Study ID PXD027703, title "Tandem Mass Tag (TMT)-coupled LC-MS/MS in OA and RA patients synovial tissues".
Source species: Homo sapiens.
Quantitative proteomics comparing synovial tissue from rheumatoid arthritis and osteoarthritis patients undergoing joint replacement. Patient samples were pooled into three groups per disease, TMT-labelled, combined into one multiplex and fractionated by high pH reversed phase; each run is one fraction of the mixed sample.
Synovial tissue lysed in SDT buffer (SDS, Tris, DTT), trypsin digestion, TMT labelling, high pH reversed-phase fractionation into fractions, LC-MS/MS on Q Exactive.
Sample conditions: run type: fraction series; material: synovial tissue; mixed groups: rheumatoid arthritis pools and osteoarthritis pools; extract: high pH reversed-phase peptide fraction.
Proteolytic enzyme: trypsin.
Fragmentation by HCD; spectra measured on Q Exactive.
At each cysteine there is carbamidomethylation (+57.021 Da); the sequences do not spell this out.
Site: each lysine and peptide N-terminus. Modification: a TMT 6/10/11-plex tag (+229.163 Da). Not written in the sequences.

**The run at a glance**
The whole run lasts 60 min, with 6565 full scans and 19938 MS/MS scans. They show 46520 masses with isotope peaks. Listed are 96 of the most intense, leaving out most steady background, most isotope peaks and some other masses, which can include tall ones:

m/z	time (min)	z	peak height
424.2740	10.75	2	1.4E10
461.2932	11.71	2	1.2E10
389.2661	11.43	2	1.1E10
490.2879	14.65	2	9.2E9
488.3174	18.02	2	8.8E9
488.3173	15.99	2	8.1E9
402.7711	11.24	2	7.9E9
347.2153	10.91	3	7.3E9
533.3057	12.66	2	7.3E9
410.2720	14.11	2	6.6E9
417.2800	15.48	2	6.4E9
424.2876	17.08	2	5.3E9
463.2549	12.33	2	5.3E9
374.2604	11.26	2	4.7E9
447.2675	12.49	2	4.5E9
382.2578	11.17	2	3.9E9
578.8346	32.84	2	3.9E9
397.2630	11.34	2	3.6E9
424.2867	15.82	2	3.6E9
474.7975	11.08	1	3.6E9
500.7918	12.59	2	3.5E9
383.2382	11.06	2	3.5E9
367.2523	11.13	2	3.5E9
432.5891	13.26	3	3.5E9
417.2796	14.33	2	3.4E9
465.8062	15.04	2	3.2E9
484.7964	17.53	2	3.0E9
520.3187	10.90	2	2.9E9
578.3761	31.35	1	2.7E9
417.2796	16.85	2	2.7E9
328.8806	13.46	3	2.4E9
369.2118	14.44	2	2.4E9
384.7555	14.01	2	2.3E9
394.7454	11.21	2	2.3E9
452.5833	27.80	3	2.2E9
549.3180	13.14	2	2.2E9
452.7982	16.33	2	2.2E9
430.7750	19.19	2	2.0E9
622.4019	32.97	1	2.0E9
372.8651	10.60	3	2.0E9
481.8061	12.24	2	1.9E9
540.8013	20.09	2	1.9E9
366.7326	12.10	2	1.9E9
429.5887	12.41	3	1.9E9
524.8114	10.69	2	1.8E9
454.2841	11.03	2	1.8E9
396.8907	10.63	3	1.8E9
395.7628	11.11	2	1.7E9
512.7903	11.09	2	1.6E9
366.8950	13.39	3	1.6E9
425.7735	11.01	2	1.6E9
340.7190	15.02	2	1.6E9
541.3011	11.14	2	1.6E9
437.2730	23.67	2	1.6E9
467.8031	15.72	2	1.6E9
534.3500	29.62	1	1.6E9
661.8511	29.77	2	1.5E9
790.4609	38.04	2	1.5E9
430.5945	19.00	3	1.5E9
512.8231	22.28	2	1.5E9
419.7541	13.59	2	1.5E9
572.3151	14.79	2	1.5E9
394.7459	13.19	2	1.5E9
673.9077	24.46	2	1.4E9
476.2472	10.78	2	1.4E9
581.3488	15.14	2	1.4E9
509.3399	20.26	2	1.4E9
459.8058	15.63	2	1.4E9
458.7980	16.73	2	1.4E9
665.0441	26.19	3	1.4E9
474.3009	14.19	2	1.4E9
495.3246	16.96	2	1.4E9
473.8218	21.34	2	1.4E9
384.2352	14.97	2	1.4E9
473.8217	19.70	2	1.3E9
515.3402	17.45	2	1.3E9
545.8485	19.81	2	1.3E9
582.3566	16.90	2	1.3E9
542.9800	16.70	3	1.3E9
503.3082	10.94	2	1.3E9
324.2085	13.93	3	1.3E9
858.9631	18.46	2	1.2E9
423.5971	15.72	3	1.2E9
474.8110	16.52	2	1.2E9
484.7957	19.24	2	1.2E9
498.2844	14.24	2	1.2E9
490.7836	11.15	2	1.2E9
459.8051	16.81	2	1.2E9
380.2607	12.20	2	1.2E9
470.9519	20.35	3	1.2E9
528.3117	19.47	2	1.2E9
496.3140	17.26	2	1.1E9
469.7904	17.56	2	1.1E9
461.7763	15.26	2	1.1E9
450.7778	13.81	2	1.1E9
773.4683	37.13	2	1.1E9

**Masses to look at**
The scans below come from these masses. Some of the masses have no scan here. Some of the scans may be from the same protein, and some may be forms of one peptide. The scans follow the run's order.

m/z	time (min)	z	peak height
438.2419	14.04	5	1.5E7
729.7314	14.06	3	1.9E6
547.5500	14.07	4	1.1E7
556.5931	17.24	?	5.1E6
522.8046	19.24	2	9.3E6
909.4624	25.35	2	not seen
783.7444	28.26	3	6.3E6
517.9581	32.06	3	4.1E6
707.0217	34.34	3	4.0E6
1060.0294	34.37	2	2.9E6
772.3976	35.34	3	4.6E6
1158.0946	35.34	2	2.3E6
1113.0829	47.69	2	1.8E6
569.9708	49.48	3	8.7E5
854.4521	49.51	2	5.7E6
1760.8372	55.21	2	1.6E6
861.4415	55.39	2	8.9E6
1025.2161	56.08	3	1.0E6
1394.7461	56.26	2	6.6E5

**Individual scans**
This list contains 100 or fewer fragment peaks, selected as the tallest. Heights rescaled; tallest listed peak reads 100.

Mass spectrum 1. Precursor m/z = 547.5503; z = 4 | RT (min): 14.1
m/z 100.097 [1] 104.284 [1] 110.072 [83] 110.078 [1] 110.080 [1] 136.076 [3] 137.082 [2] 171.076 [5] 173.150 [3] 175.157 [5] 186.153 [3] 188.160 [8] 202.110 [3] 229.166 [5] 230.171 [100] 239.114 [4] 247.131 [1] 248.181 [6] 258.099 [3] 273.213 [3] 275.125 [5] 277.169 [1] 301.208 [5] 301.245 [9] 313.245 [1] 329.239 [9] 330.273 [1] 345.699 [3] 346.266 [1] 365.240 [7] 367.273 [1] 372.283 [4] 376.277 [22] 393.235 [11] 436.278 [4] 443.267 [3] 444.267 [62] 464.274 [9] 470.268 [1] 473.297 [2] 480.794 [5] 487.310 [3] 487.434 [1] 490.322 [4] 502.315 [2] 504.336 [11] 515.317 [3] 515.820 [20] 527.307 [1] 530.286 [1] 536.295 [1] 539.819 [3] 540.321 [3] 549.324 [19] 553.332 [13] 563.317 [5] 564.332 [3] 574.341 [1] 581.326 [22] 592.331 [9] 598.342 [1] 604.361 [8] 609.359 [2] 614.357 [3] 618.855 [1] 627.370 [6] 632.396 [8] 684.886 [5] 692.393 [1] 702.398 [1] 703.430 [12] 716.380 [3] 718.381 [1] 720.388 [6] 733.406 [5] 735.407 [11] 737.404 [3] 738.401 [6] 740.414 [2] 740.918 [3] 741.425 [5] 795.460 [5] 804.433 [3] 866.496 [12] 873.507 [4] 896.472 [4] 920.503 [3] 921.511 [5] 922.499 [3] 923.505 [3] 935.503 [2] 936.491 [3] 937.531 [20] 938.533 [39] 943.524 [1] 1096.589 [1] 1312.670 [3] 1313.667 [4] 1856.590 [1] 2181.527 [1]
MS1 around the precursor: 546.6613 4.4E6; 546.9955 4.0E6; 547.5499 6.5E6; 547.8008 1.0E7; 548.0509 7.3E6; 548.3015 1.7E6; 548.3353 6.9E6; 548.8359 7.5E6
Call: VDHHTDKYENNK
Reliability: 0.99
Identified fragments:
110.072,H immonium
136.076,Y immonium
230.171,tag ion
301.245,a1
329.239,b1
376.277,y1
444.267,b2
473.297,y2-NH3
490.322,y2
536.295,y9+++
553.332,a3
563.317,b3-H2O
574.341,int TDK
581.326,b3
604.361,y3
618.855,y6-NH3++
627.370,y6++
684.886,y7++
716.380,y4-NH3
718.381,b4
733.406,y4
735.407,y8++
737.404,int TDKY
896.472,y5

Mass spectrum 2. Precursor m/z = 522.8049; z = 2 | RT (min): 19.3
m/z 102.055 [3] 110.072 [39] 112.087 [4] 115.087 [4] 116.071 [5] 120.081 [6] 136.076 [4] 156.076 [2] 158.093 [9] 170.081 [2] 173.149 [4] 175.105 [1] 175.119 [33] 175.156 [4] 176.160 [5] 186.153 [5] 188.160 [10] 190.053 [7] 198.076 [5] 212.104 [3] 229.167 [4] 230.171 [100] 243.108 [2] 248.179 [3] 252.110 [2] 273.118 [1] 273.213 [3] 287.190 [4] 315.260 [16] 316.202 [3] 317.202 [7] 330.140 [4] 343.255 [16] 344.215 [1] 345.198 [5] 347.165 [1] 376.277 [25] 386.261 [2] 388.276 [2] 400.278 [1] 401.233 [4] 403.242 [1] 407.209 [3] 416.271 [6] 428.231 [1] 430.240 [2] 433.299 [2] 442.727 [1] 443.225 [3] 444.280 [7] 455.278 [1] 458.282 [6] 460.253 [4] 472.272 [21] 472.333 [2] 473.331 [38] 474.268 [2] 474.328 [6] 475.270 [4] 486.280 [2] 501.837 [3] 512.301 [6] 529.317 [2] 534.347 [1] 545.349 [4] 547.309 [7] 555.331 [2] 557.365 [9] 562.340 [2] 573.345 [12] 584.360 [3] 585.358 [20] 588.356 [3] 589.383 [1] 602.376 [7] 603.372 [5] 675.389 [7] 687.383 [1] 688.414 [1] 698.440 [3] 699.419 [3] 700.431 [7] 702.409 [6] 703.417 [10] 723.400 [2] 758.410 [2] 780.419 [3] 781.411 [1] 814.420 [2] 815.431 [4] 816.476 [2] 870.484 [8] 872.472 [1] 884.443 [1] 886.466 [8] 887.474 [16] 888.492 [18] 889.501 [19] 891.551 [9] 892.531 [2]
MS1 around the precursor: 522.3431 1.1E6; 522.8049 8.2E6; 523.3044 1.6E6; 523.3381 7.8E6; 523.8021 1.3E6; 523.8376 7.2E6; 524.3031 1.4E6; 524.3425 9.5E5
Call: GGGALLGDR
Reliability: 0.99
Identified fragments:
112.087,R-NH3 immonium
158.093,y1-NH3
175.119,y1
230.171,tag ion
273.118,y2-NH3
287.190,b1
330.140,y3-NH3
344.215,b2
347.165,y3
401.233,b3
443.225,y4-NH3
444.280,a4
460.253,y4
472.272,b4
555.331,y5-H2O
557.365,a5
573.345,y5
585.358,b5
698.440,b6
758.410,y8
870.484,b8

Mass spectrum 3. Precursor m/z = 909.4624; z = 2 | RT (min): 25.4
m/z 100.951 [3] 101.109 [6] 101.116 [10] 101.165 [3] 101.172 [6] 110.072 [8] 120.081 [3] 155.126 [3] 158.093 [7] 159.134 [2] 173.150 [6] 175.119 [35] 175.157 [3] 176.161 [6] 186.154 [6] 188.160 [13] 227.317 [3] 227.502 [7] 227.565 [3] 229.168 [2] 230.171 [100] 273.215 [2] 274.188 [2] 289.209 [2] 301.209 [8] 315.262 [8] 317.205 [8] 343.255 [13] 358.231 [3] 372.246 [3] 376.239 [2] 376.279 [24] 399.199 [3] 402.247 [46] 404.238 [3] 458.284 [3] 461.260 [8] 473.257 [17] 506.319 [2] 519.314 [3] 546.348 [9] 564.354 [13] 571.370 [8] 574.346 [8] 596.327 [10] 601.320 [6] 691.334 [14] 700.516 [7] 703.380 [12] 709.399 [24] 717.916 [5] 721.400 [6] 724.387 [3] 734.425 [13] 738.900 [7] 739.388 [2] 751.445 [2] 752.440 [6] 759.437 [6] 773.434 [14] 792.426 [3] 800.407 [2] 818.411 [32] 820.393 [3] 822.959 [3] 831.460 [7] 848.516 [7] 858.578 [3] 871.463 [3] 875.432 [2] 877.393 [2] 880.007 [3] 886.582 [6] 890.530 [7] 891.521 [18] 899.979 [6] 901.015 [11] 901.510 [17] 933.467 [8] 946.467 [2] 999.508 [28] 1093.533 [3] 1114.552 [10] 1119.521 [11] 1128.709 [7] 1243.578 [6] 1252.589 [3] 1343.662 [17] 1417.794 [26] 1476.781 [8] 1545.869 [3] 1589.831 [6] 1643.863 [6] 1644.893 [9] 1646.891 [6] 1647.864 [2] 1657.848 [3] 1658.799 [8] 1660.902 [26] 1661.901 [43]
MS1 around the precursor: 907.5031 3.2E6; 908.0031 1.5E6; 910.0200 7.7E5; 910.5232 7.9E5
Call: no reliable match
Part of the spectrum fits: LKGELESSDQVR, charge 2, m/z 910.02; its peaks: y1 175.119, y2 274.188, y3 402.247, y6 691.334, b2 700.516, b4 886.582, y8 933.467, y10 1119.521, b6 1128.709, b9 1417.794, y11 1476.781

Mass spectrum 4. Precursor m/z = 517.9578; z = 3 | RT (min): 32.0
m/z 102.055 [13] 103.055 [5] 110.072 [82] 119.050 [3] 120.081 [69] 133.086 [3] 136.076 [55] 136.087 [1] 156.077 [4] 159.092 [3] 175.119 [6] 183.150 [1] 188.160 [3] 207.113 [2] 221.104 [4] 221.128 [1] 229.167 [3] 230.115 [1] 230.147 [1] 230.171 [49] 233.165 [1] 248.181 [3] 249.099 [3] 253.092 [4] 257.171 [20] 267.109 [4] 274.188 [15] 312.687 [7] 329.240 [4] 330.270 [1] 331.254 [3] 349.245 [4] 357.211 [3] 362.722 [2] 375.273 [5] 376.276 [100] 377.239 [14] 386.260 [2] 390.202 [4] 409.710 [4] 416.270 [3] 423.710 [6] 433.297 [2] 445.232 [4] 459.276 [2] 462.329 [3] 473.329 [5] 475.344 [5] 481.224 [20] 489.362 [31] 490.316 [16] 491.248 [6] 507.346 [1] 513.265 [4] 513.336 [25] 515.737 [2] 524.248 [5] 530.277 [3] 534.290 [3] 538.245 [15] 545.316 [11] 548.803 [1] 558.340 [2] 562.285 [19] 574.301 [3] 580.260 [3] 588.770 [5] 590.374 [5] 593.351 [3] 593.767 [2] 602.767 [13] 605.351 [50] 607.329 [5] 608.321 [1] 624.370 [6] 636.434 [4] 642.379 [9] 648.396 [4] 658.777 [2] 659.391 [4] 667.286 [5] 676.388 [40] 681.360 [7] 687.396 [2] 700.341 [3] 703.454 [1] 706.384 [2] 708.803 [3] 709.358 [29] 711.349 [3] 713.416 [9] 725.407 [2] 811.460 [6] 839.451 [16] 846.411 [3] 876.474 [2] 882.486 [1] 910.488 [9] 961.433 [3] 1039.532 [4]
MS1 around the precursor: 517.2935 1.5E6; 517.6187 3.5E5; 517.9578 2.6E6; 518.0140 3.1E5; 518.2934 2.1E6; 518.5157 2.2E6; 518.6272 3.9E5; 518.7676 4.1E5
Call: FLDAYAEHK
Reliability: 0.99
Identified fragments:
102.055,E immonium
110.072,H immonium
120.081,F immonium
136.076,Y immonium
230.171,tag ion
249.099,int EH-H2O
257.171,y2++
267.109,int EH
312.687,y3-H2O++
349.245,a1
357.211,y4++
376.276,y1
377.239,b1
462.329,a2
513.336,y2
605.351,b3
624.370,y3-H2O
642.379,y3
648.396,a4
676.388,b4
713.416,y4
811.460,a5
839.451,b5
876.474,y5
910.488,b6
1039.532,b7

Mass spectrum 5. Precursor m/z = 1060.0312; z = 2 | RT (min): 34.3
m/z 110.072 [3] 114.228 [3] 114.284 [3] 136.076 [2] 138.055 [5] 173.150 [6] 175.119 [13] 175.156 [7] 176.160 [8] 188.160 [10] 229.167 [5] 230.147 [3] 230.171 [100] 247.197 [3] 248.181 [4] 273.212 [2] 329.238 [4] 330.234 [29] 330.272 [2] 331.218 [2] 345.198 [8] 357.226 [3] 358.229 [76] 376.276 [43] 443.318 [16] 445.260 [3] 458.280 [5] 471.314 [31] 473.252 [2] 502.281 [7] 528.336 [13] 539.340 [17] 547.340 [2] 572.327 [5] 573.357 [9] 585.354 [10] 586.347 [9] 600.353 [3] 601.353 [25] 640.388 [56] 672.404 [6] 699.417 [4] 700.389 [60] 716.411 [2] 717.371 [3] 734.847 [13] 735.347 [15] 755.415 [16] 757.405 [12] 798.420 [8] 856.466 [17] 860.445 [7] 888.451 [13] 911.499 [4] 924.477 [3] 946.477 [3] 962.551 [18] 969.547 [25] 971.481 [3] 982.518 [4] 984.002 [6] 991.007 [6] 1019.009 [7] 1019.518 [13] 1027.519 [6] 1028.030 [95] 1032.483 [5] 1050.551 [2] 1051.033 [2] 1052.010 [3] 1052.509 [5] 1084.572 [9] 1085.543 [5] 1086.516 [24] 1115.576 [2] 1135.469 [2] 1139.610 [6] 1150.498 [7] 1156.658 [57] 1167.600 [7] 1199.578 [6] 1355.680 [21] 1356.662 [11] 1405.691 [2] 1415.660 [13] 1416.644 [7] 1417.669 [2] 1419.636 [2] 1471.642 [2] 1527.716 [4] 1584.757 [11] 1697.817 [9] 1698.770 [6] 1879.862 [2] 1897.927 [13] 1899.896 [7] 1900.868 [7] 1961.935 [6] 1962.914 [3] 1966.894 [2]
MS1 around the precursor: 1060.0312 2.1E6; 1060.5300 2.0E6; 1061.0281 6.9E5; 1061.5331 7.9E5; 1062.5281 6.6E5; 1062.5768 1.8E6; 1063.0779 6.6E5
Call: QIGGDGMM(+15.99)DITDTYK
Reliability: 0.95
Identified fragments:
136.076,Y immonium
230.171,tag ion
330.234,a1
358.229,b1
376.276,y1
443.318,a2
471.314,b2
528.336,b3
539.340,y2
585.354,b4
640.388,y3
700.389,b5
755.415,y4
757.405,b6
856.466,y5
888.451,b7
969.547,y6
971.481,b8-CH4SO
1028.030,precursor-CH4SO++
1051.033,precursor-H2O++
1084.572,y7
1086.516,b9-CH4SO
1355.680,y10-CH4SO
1527.716,y12-CH4SO

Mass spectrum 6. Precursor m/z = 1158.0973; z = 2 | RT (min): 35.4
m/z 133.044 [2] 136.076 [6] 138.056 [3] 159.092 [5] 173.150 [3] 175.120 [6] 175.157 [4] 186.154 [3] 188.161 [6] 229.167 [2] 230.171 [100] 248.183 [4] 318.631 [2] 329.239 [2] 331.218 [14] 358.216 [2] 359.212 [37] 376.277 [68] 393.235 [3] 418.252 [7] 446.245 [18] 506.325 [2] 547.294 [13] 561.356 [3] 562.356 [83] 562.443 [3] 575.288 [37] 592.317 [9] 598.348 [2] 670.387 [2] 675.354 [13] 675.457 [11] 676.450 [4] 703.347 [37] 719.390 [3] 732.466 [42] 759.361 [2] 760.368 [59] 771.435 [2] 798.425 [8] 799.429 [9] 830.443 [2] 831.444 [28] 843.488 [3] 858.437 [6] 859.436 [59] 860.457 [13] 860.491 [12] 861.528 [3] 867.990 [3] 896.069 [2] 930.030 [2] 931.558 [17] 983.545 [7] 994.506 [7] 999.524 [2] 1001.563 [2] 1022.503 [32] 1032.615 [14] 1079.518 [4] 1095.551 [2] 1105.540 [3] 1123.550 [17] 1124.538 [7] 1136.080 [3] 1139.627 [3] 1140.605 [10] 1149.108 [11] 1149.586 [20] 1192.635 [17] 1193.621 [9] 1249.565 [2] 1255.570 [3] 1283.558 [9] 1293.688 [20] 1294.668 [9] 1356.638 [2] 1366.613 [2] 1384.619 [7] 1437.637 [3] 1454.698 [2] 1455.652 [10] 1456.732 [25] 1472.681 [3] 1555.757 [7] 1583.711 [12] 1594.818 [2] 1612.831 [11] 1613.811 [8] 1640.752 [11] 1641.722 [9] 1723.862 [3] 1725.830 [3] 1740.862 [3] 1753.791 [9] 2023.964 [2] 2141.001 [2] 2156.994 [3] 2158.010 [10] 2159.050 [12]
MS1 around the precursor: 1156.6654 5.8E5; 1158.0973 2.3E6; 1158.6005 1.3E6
Call: ESEQGVYTCTAQGIWK
Reliability: 0.99
Identified fragments:
133.044,C(cam) immonium
136.076,Y immonium
159.092,W immonium
230.171,tag ion
331.218,a1
359.212,b1
376.277,y1
418.252,a2
446.245,b2
547.294,a3
562.356,y2
575.288,b3
675.354,a4
703.347,b4
732.466,y4
760.368,b5
831.444,a6
843.488,y5-NH3
859.436,b6
931.558,y6
994.506,a7
1022.503,b7
1032.615,y7
1095.551,a8
1105.540,b8-H2O
1123.550,b8
1149.586,precursor-NH3++
1192.635,y8
1283.558,b9
1293.688,y9
1356.638,a10
1366.613,b10-H2O
1384.619,b10
1437.637,b11-H2O
1455.652,b11
1456.732,y10
1583.711,b12
1594.818,y12-H2O
1612.831,y12
1640.752,b13
1723.862,y13-NH3

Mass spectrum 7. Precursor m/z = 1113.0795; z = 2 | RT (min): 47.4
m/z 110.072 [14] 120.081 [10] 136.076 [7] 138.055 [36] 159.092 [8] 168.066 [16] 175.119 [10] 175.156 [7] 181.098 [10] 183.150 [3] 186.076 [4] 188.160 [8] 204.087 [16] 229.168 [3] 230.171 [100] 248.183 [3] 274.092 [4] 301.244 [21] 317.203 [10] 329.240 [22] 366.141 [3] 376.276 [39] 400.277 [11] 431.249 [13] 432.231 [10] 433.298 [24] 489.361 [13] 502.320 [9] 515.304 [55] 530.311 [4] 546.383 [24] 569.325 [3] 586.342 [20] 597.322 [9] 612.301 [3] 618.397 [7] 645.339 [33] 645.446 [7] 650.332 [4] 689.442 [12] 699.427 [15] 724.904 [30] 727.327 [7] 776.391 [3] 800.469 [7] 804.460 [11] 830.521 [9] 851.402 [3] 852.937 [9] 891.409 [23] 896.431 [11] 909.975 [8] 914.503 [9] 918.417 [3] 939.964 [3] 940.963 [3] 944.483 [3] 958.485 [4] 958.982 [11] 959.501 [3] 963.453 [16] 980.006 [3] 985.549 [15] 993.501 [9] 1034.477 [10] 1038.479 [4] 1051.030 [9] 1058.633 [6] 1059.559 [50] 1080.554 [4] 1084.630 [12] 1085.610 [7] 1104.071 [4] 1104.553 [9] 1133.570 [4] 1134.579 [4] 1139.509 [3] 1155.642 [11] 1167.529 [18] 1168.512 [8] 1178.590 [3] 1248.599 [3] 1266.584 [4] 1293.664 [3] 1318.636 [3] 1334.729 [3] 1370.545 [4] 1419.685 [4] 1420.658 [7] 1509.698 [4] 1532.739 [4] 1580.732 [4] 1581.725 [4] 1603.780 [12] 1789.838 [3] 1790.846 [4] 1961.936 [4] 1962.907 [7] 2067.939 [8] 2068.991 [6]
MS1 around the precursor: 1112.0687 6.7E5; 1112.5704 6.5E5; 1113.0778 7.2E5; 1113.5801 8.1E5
Call: SNVDMDFEVENAVLGK
Reliability: 0.99
Identified fragments:
120.081,F immonium
230.171,tag ion
317.203,b1
376.276,y1
431.249,b2
433.298,y2
502.320,a3
530.311,b3
546.383,y3
645.339,b4
645.446,y4
776.391,b5
830.521,y6
891.409,b6
1038.479,b7
1058.633,y8
1104.071,precursor-H2O++
1104.553,precursor-NH3++
1167.529,b8
1248.599,b9-H2O
1266.584,b9
1334.729,y10
1509.698,b11
1580.732,b12
1581.725,b12 isotope

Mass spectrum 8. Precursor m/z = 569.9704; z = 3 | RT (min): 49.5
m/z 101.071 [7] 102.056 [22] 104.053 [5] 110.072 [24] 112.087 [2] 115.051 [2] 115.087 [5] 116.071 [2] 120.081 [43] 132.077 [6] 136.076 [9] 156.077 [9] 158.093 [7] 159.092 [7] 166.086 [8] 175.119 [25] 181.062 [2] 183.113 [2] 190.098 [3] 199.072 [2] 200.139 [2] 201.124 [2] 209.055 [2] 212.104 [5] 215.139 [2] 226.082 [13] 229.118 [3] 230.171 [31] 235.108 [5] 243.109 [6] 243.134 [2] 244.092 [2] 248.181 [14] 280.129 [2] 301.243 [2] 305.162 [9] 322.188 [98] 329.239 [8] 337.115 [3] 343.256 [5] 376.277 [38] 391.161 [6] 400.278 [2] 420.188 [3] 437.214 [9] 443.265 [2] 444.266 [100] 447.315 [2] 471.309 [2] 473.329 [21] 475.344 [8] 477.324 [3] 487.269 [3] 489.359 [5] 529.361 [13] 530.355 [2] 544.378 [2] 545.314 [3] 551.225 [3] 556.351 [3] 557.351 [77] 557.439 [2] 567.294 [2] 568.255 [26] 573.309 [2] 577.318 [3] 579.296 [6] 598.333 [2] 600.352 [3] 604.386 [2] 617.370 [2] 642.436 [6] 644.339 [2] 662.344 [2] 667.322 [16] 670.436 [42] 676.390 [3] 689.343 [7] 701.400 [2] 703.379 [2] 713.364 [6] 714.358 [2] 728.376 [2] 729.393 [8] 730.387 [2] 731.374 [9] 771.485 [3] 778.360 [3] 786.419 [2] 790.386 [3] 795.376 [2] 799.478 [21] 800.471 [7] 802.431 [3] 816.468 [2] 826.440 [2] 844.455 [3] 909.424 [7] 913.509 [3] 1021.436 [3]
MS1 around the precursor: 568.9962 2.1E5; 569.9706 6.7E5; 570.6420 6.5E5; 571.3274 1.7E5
Call: VDIIENQVMDFR
Reliability: 0.99
Identified fragments:
101.071,Q immonium
102.056,E immonium
104.053,M immonium
112.087,R-NH3 immonium
120.081,F immonium
158.093,y1-NH3
175.119,y1
201.124,int DI-CO
215.139,int IE-CO
226.082,int EN-H2O
229.118,int DI
230.171,tag ion
243.109,int NQ
243.134,int IE
244.092,int EN
301.243,a1
305.162,y2-NH3
322.188,y2
329.239,b1
420.188,y3-NH3
437.214,y3
444.266,b2
551.225,y4-NH3
557.351,b3
568.255,y4
642.436,a4
667.322,y5
670.436,b4
771.485,a5
778.360,y6-NH3
795.376,y6
799.478,b5
909.424,y7
1021.436,y8-NH3

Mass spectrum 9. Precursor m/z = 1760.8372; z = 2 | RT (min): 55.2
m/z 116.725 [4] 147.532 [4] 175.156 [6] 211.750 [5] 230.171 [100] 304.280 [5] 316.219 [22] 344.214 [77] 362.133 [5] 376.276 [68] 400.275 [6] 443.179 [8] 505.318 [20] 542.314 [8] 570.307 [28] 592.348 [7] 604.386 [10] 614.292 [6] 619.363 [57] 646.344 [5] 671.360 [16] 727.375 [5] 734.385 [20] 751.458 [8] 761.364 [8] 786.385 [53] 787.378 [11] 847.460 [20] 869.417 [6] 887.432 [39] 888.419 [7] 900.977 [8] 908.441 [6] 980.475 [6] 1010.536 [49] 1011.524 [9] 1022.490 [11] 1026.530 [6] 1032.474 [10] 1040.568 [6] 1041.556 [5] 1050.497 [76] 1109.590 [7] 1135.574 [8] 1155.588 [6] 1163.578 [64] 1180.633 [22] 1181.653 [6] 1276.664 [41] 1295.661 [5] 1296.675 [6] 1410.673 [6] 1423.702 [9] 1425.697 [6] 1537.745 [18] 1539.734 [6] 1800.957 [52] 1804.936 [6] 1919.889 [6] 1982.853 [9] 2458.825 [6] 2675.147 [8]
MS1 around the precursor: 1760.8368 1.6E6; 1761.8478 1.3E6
Call: NPETDTYILFNPWCEDDAVYLDNEK as its M+1 isotope
Reliability: 0.95
Identified fragments:
230.171,tag ion
316.219,a1
344.214,b1
376.276,y1
443.179,int PETD
505.318,y2
542.314,a3
570.307,b3
619.363,y3
671.360,b4
734.385,y4
786.385,b5
847.460,y5
869.417,b6-H2O
887.432,b6
1010.536,y6
1032.474,b7-H2O
1050.497,b7
1109.590,y7
1163.578,b8
1180.633,y8
1276.664,b9
1295.661,y9
1296.675,y9 isotope
1410.673,y10
1539.734,y11

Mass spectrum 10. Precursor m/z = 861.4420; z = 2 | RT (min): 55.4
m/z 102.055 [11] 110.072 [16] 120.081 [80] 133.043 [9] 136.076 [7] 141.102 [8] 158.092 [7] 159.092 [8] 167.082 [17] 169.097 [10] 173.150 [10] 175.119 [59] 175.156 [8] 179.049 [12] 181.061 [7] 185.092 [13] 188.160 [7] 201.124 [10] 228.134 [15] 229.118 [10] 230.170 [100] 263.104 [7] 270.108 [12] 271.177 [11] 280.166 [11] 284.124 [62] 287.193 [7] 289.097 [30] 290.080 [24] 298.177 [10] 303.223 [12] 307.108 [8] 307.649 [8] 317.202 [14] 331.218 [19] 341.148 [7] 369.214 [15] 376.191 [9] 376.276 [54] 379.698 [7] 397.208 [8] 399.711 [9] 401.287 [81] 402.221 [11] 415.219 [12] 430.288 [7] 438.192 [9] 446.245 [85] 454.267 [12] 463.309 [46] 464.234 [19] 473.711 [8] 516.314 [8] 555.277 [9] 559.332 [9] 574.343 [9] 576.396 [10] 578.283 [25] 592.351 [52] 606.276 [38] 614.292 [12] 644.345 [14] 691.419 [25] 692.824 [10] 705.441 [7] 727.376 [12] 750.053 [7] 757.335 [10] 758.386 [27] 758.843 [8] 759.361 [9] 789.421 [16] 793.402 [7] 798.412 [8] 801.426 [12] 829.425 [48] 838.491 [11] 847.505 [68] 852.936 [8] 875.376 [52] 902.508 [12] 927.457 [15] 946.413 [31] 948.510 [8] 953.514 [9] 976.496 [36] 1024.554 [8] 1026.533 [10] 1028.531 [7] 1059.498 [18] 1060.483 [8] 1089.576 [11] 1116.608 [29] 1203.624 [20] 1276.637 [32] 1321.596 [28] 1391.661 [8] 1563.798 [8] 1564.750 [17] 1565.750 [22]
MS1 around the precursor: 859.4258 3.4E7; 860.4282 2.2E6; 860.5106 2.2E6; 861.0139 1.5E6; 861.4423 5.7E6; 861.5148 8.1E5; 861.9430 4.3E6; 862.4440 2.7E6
Call: TDCPGDALFDLLR
Reliability: 0.99
Identified fragments:
120.081,F immonium
133.043,C(cam) immonium
158.092,y1-NH3
175.119,y1
230.170,tag ion
270.108,int PGD
271.177,y2-NH3
303.223,a1
331.218,b1
341.148,int PGDA
401.287,y3
446.245,b2
516.314,y4
578.283,a3
606.276,b3
847.505,y7
852.936,precursor-NH3++
875.376,b6
946.413,b7
1059.498,b8
1116.608,y10
1276.637,y11
1321.596,b10
1391.661,y12

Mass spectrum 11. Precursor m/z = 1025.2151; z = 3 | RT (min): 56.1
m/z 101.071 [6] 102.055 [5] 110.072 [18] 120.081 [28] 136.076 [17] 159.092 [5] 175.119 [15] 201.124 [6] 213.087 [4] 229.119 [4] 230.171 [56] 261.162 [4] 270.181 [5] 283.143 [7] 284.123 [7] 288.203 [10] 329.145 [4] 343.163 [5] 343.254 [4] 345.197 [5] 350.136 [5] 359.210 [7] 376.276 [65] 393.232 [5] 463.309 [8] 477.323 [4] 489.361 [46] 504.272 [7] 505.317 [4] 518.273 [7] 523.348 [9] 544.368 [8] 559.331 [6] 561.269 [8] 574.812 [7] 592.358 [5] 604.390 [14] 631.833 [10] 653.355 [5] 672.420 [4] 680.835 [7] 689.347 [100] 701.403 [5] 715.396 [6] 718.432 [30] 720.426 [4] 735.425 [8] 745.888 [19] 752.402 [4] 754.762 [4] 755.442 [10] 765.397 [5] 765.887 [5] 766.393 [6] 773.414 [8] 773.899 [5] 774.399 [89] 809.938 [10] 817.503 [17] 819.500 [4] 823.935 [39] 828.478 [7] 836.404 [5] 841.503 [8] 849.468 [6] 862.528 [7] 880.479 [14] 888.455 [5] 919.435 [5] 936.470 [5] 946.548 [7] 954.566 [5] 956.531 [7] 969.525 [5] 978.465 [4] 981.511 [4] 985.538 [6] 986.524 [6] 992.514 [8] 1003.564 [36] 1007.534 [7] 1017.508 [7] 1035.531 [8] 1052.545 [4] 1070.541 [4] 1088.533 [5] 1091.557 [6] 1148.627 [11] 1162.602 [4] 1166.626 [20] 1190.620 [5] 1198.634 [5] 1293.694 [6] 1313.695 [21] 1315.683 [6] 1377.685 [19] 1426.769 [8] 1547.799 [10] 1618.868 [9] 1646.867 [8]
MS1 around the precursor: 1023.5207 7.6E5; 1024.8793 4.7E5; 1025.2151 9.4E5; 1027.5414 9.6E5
Call: EREEYVLNDIGVIFYGEVNDIK as its M+1 isotope
Reliability: 0.99
Identified fragments:
102.055,E immonium
120.081,F immonium
136.076,Y immonium
201.124,int DI-CO
229.119,int DI
230.171,tag ion
261.162,int IF
270.181,int IGV
329.145,int VND
343.163,int LND
350.136,int YGE
359.210,b1
376.276,y1
489.361,y2
518.273,b6++
574.812,b7++
604.390,y3
631.833,b8++
680.835,b9-NH3++
689.347,b9++
701.403,y4-NH3
718.432,y4
745.888,b10++
765.397,b11-H2O++
765.887,b11-NH3++
766.393,b11-NH3++ isotope
774.399,b11++
817.503,y5
823.935,b12++
880.479,b13++
919.435,b5-NH3
936.470,b5
946.548,y6
1003.564,y7
1007.534,a6
1035.531,b6
1148.627,b7
1166.626,y8
1313.695,y9
1377.685,b9
1426.769,y10
1547.799,b11
1618.868,a12
1646.867,b12

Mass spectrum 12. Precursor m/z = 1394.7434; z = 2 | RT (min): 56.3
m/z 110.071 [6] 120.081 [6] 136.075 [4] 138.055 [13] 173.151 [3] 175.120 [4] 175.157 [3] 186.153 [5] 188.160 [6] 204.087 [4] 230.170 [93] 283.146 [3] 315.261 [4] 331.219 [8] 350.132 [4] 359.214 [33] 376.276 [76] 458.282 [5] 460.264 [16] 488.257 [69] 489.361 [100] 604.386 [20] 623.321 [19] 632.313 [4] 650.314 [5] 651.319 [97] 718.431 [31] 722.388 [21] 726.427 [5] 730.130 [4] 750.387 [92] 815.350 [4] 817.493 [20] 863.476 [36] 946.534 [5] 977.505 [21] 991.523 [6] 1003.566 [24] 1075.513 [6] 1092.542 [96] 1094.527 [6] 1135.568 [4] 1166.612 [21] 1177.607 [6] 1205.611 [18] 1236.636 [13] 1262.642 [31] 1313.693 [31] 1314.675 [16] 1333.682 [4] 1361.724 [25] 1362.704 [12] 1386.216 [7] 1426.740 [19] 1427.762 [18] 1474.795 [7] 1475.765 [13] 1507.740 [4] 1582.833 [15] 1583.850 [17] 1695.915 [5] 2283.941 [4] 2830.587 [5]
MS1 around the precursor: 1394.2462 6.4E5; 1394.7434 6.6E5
Call: EEYVLNDIGVIFYGEVNDIK as its M+1 isotope
Reliability: 0.99
Identified fragments:
120.081,F immonium
136.075,Y immonium
230.170,tag ion
331.219,a1
350.132,int YGE
359.214,b1
376.276,y1
460.264,a2
488.257,b2
489.361,y2
604.386,y3
623.321,a3
651.319,b3
718.431,y4
722.388,a4
750.387,b4
817.493,y5
863.476,b5
946.534,y6
977.505,b6
1003.566,y7
1075.513,b7-NH3
1092.542,b7
1166.612,y8
1205.611,b8
1262.642,b9
1313.693,y9
1361.724,b10
1474.795,b11

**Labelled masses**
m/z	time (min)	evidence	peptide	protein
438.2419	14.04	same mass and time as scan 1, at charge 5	VDHHTDKYENNK	F13A1
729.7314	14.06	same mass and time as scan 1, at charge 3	VDHHTDKYENNK	F13A1
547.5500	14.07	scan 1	VDHHTDKYENNK	F13A1
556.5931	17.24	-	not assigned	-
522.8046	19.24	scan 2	GGGALLGDR	C1R (or a close relative)
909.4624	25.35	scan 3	not assigned	-
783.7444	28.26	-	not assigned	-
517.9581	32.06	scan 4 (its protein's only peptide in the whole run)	FLDAYAEHK	GBA1 (rests on one peptide)
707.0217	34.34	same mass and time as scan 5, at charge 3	QIGGDGMM(+15.99)DITDTYK	F13A1
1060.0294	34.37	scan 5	QIGGDGMM(+15.99)DITDTYK	F13A1
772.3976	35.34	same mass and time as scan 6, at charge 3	ESEQGVYTCTAQGIWK	C1R
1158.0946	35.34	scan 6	ESEQGVYTCTAQGIWK	C1R
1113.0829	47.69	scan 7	SNVDMDFEVENAVLGK	F13A1
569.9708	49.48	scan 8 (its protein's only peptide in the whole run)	VDIIENQVMDFR	GSTM3 (rests on one peptide)
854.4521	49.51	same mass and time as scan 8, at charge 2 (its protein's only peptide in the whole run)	VDIIENQVMDFR	GSTM3 (rests on one peptide)
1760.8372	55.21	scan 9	NPETDTYILFNPWCEDDAVYLDNEK as its M+1 isotope	F13A1
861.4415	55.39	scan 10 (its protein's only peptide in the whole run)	TDCPGDALFDLLR	PGLYRP2 (rests on one peptide)
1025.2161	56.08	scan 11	EREEYVLNDIGVIFYGEVNDIK as its M+1 isotope	F13A1
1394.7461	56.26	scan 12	EEYVLNDIGVIFYGEVNDIK as its M+1 isotope	F13A1

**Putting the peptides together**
- Scans 1, 5, 7, 9, 11 and 12: 6 peptides of Coagulation factor XIII A chain (F13A1, P00488). These scans cover residues 63-74, 176-222, 469-483 and 517-532 of its 732 residues.
- Scans 2 and 6: 2 peptides of Complement C1r subcomponent (C1R, P00736). These scans cover residues 421-436 and 487-495 of its 705 residues. 1 of the peptides could also come from a close relative.